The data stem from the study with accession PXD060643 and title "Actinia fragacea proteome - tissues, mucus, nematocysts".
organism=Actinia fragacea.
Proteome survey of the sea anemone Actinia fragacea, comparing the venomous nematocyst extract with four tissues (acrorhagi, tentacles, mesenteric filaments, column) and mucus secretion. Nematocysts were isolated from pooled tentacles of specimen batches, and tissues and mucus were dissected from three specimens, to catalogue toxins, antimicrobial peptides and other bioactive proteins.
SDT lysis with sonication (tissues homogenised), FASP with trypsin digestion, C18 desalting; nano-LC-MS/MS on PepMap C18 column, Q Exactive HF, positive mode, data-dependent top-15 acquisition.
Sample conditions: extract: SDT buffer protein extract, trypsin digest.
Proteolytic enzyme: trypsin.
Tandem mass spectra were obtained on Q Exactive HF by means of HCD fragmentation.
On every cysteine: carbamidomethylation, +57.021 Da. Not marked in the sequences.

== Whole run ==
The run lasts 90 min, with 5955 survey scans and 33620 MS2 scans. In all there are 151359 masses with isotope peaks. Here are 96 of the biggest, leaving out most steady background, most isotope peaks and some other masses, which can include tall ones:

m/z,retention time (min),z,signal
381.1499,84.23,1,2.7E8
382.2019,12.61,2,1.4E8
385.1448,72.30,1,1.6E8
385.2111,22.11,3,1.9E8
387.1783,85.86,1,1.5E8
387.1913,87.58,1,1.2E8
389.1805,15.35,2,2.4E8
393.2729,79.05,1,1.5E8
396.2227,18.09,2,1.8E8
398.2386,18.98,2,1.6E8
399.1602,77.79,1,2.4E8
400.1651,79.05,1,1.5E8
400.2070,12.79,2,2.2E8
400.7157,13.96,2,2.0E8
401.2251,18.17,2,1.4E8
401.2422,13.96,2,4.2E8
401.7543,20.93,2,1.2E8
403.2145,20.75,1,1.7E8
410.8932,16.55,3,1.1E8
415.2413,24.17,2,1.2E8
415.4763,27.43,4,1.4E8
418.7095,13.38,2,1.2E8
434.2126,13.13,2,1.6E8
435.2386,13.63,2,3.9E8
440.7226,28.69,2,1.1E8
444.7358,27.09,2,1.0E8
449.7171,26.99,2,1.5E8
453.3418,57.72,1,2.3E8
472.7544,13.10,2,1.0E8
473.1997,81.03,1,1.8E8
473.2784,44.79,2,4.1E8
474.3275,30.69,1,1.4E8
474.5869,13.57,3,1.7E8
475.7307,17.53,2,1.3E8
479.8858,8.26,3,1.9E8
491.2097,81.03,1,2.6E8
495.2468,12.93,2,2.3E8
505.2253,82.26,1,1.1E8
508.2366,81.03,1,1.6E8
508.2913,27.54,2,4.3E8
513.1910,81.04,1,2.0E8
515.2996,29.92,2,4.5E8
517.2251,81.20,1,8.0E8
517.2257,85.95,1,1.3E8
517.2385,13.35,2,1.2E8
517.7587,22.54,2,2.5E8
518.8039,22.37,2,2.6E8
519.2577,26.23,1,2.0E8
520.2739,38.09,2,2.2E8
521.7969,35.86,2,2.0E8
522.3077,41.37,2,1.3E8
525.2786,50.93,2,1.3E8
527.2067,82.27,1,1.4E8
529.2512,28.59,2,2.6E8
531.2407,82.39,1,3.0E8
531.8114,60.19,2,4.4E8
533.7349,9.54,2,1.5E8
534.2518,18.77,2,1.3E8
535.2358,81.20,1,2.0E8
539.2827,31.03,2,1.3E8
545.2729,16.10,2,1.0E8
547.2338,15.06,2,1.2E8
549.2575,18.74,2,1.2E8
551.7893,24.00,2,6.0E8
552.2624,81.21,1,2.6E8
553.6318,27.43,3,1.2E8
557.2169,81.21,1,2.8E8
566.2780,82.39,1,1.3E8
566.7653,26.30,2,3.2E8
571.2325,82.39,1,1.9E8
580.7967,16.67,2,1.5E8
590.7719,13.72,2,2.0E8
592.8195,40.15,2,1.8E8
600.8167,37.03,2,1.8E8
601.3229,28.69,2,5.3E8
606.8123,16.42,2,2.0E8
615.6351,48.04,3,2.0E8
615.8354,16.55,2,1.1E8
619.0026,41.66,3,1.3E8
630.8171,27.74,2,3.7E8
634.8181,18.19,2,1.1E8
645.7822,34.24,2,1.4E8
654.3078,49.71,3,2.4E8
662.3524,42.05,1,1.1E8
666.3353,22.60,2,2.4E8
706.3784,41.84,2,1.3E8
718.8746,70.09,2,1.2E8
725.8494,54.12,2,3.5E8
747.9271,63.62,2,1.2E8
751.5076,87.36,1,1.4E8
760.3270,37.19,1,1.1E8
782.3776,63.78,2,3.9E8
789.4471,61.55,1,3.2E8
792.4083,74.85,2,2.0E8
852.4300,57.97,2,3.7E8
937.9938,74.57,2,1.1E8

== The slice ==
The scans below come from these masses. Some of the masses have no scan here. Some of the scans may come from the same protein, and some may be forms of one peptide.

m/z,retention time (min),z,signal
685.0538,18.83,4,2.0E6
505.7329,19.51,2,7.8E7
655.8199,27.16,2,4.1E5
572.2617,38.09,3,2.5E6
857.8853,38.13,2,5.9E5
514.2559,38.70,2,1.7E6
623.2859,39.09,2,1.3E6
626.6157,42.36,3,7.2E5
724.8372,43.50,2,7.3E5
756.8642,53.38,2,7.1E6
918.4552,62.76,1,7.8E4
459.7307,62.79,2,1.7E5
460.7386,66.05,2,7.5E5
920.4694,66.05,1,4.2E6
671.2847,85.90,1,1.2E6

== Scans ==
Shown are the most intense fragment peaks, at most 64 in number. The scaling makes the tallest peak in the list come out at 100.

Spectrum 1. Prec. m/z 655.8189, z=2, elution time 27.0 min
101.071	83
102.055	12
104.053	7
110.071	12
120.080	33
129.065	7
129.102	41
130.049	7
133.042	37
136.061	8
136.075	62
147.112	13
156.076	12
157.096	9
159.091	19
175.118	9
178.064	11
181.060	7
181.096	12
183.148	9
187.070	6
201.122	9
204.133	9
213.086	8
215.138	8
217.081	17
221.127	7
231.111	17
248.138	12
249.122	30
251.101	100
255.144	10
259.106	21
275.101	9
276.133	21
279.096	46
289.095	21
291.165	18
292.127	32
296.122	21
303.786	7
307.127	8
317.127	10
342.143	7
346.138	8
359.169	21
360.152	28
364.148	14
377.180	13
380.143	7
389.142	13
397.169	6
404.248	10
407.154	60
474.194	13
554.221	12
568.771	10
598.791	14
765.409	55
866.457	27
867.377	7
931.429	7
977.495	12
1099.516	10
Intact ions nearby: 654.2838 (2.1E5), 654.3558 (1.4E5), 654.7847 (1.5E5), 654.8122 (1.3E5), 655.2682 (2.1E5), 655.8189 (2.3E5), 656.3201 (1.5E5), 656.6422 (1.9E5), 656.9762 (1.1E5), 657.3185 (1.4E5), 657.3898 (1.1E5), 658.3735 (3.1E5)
Peptide: GVCQTPTYLSGK [very strong]
Peaks accounted for: 101.071 Q immonium, 136.075 Y immonium, 765.409 y7+, 129.102 a2+, 133.042 C(cam) immonium, 866.457 y8+, 291.165 y3+, 147.112 y1+, 977.495 y9-NH3+, 404.248 y4+, 317.127 b3+, 568.771 y10-H2O++, 157.096 b2+, 204.133 y2+

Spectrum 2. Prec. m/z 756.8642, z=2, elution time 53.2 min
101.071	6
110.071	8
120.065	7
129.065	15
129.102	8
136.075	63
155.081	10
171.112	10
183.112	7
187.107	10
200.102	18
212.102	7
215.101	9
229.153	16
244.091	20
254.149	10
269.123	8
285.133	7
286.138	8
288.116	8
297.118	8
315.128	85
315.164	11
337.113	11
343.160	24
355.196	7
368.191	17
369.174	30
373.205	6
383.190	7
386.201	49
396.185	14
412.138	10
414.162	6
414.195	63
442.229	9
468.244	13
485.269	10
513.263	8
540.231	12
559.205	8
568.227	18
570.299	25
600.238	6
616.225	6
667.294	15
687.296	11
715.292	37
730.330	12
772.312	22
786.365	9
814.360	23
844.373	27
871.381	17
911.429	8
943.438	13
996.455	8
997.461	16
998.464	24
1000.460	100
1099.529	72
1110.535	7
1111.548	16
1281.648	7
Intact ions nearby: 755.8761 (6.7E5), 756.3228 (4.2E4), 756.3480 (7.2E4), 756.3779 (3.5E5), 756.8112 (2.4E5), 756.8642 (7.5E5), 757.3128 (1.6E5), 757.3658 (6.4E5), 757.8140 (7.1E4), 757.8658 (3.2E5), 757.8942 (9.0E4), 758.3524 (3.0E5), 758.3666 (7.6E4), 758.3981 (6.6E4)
Peptide: AGADVVGVNCHFGPI [very strong]
Peaks accounted for: 1000.460 y9+, 315.128 b4+, 1099.529 y10+, 414.195 b5+, 386.201 a5+, 844.373 y7+, 570.299 y5+, 343.160 int(GADV), 244.091 int(GAD), 200.102 b3+, 229.153 y2+, 129.065 b2+, 396.185 b5-H2O+, 730.330 y6+, 412.138 int(NCH), 187.107 int(DV-CO), 485.269 a6+, 155.081 int(GP), 215.101 int(DV), 110.071 H immonium, 297.118 b4-H2O+, 513.263 b6+, 559.205 int(NCHF), 286.138 int(ADV), 285.133 int(HF), 101.071 a2+

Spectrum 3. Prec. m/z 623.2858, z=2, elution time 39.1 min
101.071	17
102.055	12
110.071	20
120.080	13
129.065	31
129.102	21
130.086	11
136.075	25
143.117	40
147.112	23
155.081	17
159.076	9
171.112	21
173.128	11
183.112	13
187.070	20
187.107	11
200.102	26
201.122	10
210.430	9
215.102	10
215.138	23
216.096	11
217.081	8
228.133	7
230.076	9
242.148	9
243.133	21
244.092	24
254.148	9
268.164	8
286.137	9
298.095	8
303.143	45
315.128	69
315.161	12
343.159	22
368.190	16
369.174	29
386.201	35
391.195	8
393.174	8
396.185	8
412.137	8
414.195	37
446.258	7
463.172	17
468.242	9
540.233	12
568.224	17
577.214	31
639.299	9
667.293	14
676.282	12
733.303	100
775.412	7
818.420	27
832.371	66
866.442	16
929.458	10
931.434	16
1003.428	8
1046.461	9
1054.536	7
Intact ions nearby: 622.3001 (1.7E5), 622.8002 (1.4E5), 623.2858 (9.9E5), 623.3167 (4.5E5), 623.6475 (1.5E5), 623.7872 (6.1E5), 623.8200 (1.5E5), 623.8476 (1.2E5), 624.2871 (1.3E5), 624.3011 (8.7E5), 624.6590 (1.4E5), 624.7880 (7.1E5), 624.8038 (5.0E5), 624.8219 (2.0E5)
Against scan 2, the neutral mass is about 267.16 Da lighter. The peaks in common include that scan's b2+, b3+, b4+ and b5+. Shifted by that mass: that scan's y5+ to 303.143 (y2+ here), y6+ to 463.172 (y3+ here), y7+ to 577.214 (y4+ here), y9+ to 733.303 (y6+ here), y10+ to 832.371 (y7+ here).
Peptide: AGADVVGVNCHF [very strong]
Peaks accounted for: 733.303 y6+, 315.128 b4+, 832.371 y7+, 303.143 y2+, 414.195 b5+, 386.201 a5+, 577.214 y4+, 129.065 b2+, 200.102 b3+, 244.092 int(GAD), 343.159 int(GADV), 187.070 int(AD), 110.071 H immonium, 101.071 a2+, 463.172 y3+, 931.434 y8+, 120.080 F immonium, 676.282 y5+, 187.107 int(DV-CO), 215.102 int(DV), 286.137 int(ADV), 1046.461 y9+, 159.076 int(AD-CO), 412.137 int(NCH), 396.185 b5-H2O+, 298.095 int(CH)

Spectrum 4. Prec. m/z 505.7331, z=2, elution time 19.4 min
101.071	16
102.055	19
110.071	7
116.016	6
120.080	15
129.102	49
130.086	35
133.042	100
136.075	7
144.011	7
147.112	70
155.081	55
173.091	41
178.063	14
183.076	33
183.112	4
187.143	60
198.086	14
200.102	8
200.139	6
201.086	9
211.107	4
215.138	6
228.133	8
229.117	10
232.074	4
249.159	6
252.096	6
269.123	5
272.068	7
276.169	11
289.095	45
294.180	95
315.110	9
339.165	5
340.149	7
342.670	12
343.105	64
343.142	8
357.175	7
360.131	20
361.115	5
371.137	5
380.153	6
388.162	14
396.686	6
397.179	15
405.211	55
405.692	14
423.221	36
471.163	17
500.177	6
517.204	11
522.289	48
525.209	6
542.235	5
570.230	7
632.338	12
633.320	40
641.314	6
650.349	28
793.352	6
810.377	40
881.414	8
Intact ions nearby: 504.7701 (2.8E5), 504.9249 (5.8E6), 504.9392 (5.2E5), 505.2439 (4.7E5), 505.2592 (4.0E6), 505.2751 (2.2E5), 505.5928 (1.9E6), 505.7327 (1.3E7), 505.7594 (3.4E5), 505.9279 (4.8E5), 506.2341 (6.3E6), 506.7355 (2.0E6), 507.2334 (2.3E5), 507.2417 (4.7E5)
Peptide: EACQVEFK [very strong]
Peaks accounted for: 133.042 C(cam) immonium, 294.180 y2+, 147.112 y1+, 343.105 b3-H2O+, 405.211 y3-H2O+, 129.102 y1-H2O+, 522.289 y4+, 289.095 int(CQ), 173.091 a2+, 633.320 y5-NH3+, 810.377 y6+, 423.221 y3+, 130.086 y1-NH3+, 183.076 b2-H2O+, 650.349 y5+, 360.131 int(ACQ), 102.055 a1+, 471.163 b4-H2O+, 101.071 Q immonium, 397.179 y6-NH3++, 120.080 F immonium, 405.692 y6++, 388.162 int(CQV), 632.338 y5-H2O+, 517.204 int(CQVE), 276.169 y2-H2O+, 229.117 int(VE), 201.086 b2+, 228.133 int(QV), 881.414 y7+, 357.175 int(QVE), 570.230 b5-H2O+, 396.686 y6-H2O++, 793.352 y6-NH3+, 200.139 int(QV-CO), 339.165 int(QVE-H2O), 361.115 b3+, 232.074 int(AC), 211.107 int(VE-H2O)

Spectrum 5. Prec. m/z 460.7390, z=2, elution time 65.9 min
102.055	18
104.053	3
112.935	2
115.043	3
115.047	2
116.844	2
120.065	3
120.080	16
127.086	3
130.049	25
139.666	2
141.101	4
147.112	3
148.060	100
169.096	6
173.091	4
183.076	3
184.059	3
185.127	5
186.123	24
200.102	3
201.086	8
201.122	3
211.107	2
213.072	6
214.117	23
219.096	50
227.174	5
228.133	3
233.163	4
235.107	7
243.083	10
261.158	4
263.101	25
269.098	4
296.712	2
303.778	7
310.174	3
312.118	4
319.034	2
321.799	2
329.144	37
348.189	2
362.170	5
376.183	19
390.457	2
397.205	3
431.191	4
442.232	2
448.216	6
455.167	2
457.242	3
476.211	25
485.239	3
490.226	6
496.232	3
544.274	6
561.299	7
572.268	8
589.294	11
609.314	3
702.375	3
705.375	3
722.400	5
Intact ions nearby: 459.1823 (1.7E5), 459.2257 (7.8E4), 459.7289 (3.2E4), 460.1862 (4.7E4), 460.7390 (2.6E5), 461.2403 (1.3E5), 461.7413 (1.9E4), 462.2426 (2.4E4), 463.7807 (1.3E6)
Peptide: NVDFLIAE [very strong]
Peaks accounted for: 148.060 y1+, 219.096 y2+, 329.144 b3+, 476.211 b4+, 263.101 int(DF), 130.049 y1-H2O+, 186.123 a2+, 214.117 b2+, 376.183 int(DFL), 102.055 E immonium, 120.080 F immonium, 589.294 b5+, 201.086 y2-H2O+, 572.268 b5-NH3+, 235.107 int(DF-CO), 561.299 a5+, 448.216 a4+, 185.127 int(IA), 362.170 int(VDF), 227.174 int(LI), 261.158 int(FL), 312.118 b3-NH3+, 233.163 int(FL-CO), 702.375 b6+

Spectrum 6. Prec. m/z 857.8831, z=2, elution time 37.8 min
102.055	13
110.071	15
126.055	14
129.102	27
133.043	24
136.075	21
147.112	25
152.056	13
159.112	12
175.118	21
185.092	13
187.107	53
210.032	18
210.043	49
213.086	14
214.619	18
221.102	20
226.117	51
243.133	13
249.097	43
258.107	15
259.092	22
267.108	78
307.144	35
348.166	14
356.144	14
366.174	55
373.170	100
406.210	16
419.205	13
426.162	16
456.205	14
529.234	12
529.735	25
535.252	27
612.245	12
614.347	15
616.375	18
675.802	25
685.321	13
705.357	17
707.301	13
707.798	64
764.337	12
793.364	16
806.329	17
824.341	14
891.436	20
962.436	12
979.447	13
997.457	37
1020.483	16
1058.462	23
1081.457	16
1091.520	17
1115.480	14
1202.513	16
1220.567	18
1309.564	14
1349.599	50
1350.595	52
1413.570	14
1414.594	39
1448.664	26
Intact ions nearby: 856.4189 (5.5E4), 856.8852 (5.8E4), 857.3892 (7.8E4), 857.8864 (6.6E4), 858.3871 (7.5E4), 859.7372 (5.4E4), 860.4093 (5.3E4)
Peptide: EHVEEAEWAVEVCK [very strong]
Peaks accounted for: 267.108 b2+, 366.174 b3+, 1350.595 y11+ iso1, 1349.599 y11+, 249.097 b2-H2O+, 307.144 y2+, 129.102 y1-H2O+, 535.252 y4+, 1448.664 y12+, 147.112 y1+, 133.043 C(cam) immonium, 891.436 y7+, 1220.567 y10+, 705.357 y6+, 1091.520 y9+, 806.329 b7-H2O+, 1020.483 y8+, 406.210 y3+, 1081.457 b9+, 793.364 y13++, 110.071 H immonium, 824.341 b7+, 348.166 b3-H2O+, 1309.564 b11+, 102.055 a1+

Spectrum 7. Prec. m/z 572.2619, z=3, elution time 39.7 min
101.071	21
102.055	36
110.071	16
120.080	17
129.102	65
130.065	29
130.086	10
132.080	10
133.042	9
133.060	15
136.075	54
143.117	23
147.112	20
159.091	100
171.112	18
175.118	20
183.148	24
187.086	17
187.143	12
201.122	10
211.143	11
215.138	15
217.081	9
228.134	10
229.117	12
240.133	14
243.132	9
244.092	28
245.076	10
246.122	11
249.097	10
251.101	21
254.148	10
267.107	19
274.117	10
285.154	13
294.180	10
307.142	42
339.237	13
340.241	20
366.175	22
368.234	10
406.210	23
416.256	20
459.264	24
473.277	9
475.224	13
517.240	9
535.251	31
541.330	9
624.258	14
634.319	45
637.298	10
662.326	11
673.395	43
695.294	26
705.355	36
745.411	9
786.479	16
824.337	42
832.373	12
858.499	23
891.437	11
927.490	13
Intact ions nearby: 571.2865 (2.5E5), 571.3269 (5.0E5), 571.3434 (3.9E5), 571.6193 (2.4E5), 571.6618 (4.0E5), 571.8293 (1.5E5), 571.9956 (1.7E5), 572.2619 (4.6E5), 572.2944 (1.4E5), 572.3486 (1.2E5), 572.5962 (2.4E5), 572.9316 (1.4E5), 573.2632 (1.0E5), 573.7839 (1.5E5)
The same neutral mass as scan 6, in a different charge state, but 2 min later. Shared peaks include that scan's b3+, b7+, y1+, y2+, y3+, y4+, y6+ and y7+.
Peptide: EHVEEAEWAVEVCK [very strong]
Peaks accounted for: 159.091 W immonium, 129.102 y1-H2O+, 634.319 y5+, 307.142 y2+, 824.337 b7+, 705.355 y6+, 102.055 a1+, 535.251 y4+, 695.294 b6+, 406.210 y3+, 366.175 b3+, 147.112 y1+, 267.107 b2+, 110.071 H immonium, 624.258 b5+, 891.437 y7+, 249.097 b2-H2O+, 130.086 y1-NH3+, 133.042 C(cam) immonium, 517.240 y4-H2O+

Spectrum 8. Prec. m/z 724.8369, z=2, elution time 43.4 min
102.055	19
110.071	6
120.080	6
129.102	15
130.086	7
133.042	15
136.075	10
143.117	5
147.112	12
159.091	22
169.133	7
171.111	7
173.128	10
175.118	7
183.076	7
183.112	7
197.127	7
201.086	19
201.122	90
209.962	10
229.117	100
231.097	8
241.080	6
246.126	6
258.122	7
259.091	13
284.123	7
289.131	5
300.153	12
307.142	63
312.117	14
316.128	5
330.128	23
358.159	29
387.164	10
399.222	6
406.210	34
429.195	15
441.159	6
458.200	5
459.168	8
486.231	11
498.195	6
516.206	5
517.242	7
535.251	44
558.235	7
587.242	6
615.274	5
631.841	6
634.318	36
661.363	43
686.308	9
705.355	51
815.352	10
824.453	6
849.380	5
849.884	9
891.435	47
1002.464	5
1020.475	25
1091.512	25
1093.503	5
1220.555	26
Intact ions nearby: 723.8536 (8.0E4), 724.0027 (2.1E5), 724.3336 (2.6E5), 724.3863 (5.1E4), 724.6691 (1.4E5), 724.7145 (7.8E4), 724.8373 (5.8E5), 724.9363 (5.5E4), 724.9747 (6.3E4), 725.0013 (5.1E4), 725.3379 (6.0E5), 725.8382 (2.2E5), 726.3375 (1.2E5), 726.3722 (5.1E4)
Relative to scan 6, the neutral mass is about 266.09 Da lighter. Shared peaks include scan 6's y2+, y3+, y4+, y6+, y7+, y8+, y9+ and y10+. Moved by the same mass: that scan's b7+ to 558.235 (b5+ here), b9+ to 815.352 (b7+ here).
Peptide: VEEAEWAVEVCK [very strong]
Peaks accounted for: 229.117 b2+, 201.122 a2+, 307.142 y2+, 705.355 y6+, 891.435 y7+, 535.251 y4+, 634.318 y5+, 406.210 y3+, 358.159 b3+, 1220.555 y10+, 1020.475 y8+, 1091.512 y9+, 330.128 int(EEA), 159.091 W immonium, 102.055 E immonium, 201.086 int(EA), 129.102 y1-H2O+, 133.042 C(cam) immonium, 429.195 b4+, 312.117 int(EEA-H2O), 259.091 int(EE), 300.153 int(AVE), 147.112 y1+, 486.231 int(EWAV), 815.352 b7+, 387.164 int(AEW), 459.168 int(EEAE), 231.097 int(EE-CO), 183.076 int(EA-H2O), 171.111 int(AV), 517.242 y4-H2O+, 258.122 int(WA), 558.235 b5+, 130.086 y1-NH3+, 241.080 int(EE-H2O), 399.222 int(AVEV), 1002.464 y8-H2O+, 143.117 int(AV-CO), 458.200 int(AEWA), 289.131 y2-H2O+, 316.128 int(EW), 516.206 int(EAEW)

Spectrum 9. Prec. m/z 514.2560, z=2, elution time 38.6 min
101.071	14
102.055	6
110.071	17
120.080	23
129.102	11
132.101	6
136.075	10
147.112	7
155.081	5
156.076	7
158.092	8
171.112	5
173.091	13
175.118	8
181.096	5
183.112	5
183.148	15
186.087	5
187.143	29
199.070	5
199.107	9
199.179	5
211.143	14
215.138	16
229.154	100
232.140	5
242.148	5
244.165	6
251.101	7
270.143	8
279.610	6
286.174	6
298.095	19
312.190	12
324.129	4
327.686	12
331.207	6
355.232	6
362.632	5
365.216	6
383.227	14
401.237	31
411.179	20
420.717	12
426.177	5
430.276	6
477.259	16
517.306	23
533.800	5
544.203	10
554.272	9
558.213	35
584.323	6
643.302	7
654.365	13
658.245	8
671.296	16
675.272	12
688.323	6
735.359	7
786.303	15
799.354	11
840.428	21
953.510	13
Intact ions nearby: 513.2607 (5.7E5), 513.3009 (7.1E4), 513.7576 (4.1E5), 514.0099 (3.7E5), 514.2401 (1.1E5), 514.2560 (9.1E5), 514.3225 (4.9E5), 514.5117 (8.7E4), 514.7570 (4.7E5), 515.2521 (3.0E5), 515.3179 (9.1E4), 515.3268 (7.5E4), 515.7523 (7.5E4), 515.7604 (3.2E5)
Peptide: CHLM[+15.9949]IQPL [very strong]
Peaks accounted for: 229.154 y2+, 558.213 b4+, 411.179 b3+, 298.095 b2+, 110.071 H immonium, 671.296 b5+, 101.071 Q immonium, 211.143 y2-H2O+, 799.354 b6+, 643.302 a5+, 735.359 b6-CH4SO+, 279.610 b4++, 132.101 y1+

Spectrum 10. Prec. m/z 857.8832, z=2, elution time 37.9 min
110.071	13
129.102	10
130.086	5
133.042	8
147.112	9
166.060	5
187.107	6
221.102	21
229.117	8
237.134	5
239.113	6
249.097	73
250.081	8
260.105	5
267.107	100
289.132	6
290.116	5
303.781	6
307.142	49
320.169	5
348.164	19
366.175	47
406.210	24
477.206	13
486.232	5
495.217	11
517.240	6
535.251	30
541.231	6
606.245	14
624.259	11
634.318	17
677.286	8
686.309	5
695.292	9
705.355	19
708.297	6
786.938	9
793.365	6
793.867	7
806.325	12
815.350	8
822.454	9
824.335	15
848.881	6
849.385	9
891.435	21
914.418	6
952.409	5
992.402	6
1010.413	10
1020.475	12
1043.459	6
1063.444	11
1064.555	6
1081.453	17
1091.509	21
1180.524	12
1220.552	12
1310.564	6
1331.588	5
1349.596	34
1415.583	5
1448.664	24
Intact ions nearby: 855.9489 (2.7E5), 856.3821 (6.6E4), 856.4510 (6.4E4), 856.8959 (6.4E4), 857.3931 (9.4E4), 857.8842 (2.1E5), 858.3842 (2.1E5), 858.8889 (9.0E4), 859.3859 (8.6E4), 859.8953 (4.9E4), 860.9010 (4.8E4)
Same precursor as scan 6 and at about the same time. Recurring here: scan 6's y6+, y7+, y8+, y9+, y10+, y11+, y12+ and y13++.
Peptide: EHVEEAEWAVEVCK [very strong]
Peaks accounted for: 267.107 b2+, 249.097 b2-H2O+, 307.142 y2+, 366.175 b3+, 1349.596 y11+, 535.251 y4+, 1448.664 y12+, 406.210 y3+, 891.435 y7+, 1091.509 y9+, 705.355 y6+, 348.164 b3-H2O+, 634.318 y5+, 1081.453 b9+, 824.335 b7+, 606.245 b5-H2O+, 477.206 b4-H2O+, 110.071 H immonium, 806.325 b7-H2O+, 1180.524 b10+, 1020.475 y8+, 1220.552 y10+, 495.217 b4+, 624.259 b5+, 1063.444 b9-H2O+, 129.102 y1-H2O+, 1010.413 b8+, 695.292 b6+, 849.385 prec-H2O++ iso1, 147.112 y1+, 677.286 b6-H2O+, 133.042 C(cam) immonium, 229.117 int(VE), 793.867 y13++ iso1, 239.113 a2+, 517.240 y4-H2O+, 848.881 prec-H2O++, 992.402 b8-H2O+, 541.231 b9++, 289.132 y2-H2O+, 793.365 y13++, 290.116 y2-NH3+, 1331.588 y11-H2O+, 260.105 int(VC), 130.086 y1-NH3+, 237.134 int(HV), 486.232 int(EWAV)

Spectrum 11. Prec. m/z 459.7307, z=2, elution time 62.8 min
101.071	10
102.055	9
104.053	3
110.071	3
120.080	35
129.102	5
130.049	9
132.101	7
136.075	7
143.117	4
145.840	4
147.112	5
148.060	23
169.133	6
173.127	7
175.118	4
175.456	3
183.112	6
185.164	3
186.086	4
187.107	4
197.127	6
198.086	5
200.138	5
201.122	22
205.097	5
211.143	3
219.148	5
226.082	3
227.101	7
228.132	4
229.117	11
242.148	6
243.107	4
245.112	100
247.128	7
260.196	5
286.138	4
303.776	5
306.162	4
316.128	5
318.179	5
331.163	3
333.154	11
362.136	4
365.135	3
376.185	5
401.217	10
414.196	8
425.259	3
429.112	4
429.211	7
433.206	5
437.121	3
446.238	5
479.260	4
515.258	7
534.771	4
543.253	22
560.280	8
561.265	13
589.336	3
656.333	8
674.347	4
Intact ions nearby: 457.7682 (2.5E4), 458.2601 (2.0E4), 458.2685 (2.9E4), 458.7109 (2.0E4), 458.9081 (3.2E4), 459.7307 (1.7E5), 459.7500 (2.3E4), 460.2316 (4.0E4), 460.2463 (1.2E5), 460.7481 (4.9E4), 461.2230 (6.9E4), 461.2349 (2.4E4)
Peptide: QGFIDLPE [very strong]
Peaks accounted for: 245.112 y2+, 120.080 F immonium, 148.060 y1+, 201.122 int(ID-CO), 543.253 b5-H2O+, 561.265 b5+, 229.117 int(ID), 333.154 b3+, 101.071 a1+, 130.049 y1-H2O+, 102.055 E immonium, 656.333 b6-H2O+, 429.211 b4-NH3+, 227.101 y2-H2O+, 433.206 int(GFID), 376.185 int(FID), 446.238 b4+, 318.179 int(GFI), 205.097 int(GF), 316.128 b3-NH3+, 186.086 b2+, 674.347 b6+, 211.143 int(LP)

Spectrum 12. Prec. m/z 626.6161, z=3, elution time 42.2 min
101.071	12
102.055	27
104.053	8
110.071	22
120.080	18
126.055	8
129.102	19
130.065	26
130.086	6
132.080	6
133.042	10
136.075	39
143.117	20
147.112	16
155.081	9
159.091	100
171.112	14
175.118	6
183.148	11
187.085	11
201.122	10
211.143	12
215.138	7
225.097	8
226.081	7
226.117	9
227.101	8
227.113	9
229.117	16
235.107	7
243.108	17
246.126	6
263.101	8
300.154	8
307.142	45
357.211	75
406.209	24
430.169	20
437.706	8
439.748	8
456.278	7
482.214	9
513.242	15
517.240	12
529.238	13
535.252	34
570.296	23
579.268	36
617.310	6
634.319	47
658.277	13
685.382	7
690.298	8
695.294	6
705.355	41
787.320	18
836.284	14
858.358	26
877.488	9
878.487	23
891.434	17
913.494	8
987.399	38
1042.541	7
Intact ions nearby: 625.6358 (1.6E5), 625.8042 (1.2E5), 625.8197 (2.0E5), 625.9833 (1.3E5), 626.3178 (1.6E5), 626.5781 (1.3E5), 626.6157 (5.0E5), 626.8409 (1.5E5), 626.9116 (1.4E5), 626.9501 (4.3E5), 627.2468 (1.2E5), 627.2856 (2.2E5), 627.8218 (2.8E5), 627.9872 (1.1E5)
Relative to scan 7, the neutral mass is about 163.06 Da heavier. Recurring here: that scan's y1+, y2+, y3+, y4+, y5+, y6+ and y7+. Moved by the same mass: scan 7's b2+ to 430.169 (b3+ here), b3+ to 529.238 (b4+ here), b5+ to 787.320 (b6+ here), b6+ to 858.358 (b7+ here), b7+ to 987.399 (b8+ here).
Peptide: YEHVEEAEWAVEVCK [very strong]
Peaks accounted for: 159.091 W immonium, 634.319 y5+, 307.142 y2+, 705.355 y6+, 136.075 Y immonium, 987.399 b8+, 535.252 y4+, 102.055 E immonium, 858.358 b7+, 406.209 y3+, 110.071 H immonium, 143.117 int(AV-CO), 430.169 b3+, 129.102 y1-H2O+, 787.320 b6+, 891.434 y7+, 147.112 y1+, 229.117 int(VE), 171.112 int(AV), 529.238 b4+, 658.277 b5+, 517.240 y4-H2O+, 133.042 C(cam) immonium, 201.122 int(VE-CO), 437.706 y7-NH3++, 300.154 int(AVE), 130.086 y1-NH3+

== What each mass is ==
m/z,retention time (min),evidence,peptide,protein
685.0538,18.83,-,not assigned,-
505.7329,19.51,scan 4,EACQVEFK,Betaine--homocysteine S-methyltransferase 1-like (A0A6P8HSE7)
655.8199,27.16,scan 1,GVCQTPTYLSGK,Betaine--homocysteine S-methyltransferase 1-like (A0A6P8HSE7)
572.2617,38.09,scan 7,EHVEEAEWAVEVCK,Betaine--homocysteine S-methyltransferase 1-like (A0A6P8HSE7)
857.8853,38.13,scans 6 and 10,EHVEEAEWAVEVCK,Betaine--homocysteine S-methyltransferase 1-like (A0A6P8HSE7)
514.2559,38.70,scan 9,CHLM[+15.9949]IQPL,Betaine--homocysteine S-methyltransferase 1-like (A0A6P8HSE7)
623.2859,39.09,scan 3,AGADVVGVNCHF,Betaine--homocysteine S-methyltransferase 1-like (A0A6P8HSE7)
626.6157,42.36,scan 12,YEHVEEAEWAVEVCK,Betaine--homocysteine S-methyltransferase 1-like (A0A6P8HSE7)
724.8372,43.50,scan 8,VEEAEWAVEVCK,Betaine--homocysteine S-methyltransferase 1-like (A0A6P8HSE7)
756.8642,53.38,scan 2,AGADVVGVNCHFGPI,Betaine--homocysteine S-methyltransferase 1-like (A0A6P8HSE7)
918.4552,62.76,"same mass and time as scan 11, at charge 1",QGFIDLPE,Betaine--homocysteine S-methyltransferase 1-like (A0A6P8HSE7)
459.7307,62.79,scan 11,QGFIDLPE,Betaine--homocysteine S-methyltransferase 1-like (A0A6P8HSE7)
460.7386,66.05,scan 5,NVDFLIAE,Betaine--homocysteine S-methyltransferase 1-like (A0A6P8HSE7)
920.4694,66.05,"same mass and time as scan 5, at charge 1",NVDFLIAE,Betaine--homocysteine S-methyltransferase 1-like (A0A6P8HSE7)
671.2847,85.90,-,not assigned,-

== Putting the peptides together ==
- Scans 1, 2, 3, 4, 5, 6, 7, 8, 9, 10, 11 and 12: 10 peptides of Betaine--homocysteine S-methyltransferase 1-like (LOC116294619, A0A6P8HSE7, Actinia tenebrosa). These scans cover residues 115-126, 129-136, 146-153, 155-169, 202-216, 236-243 and 253-260 of its 404 residues.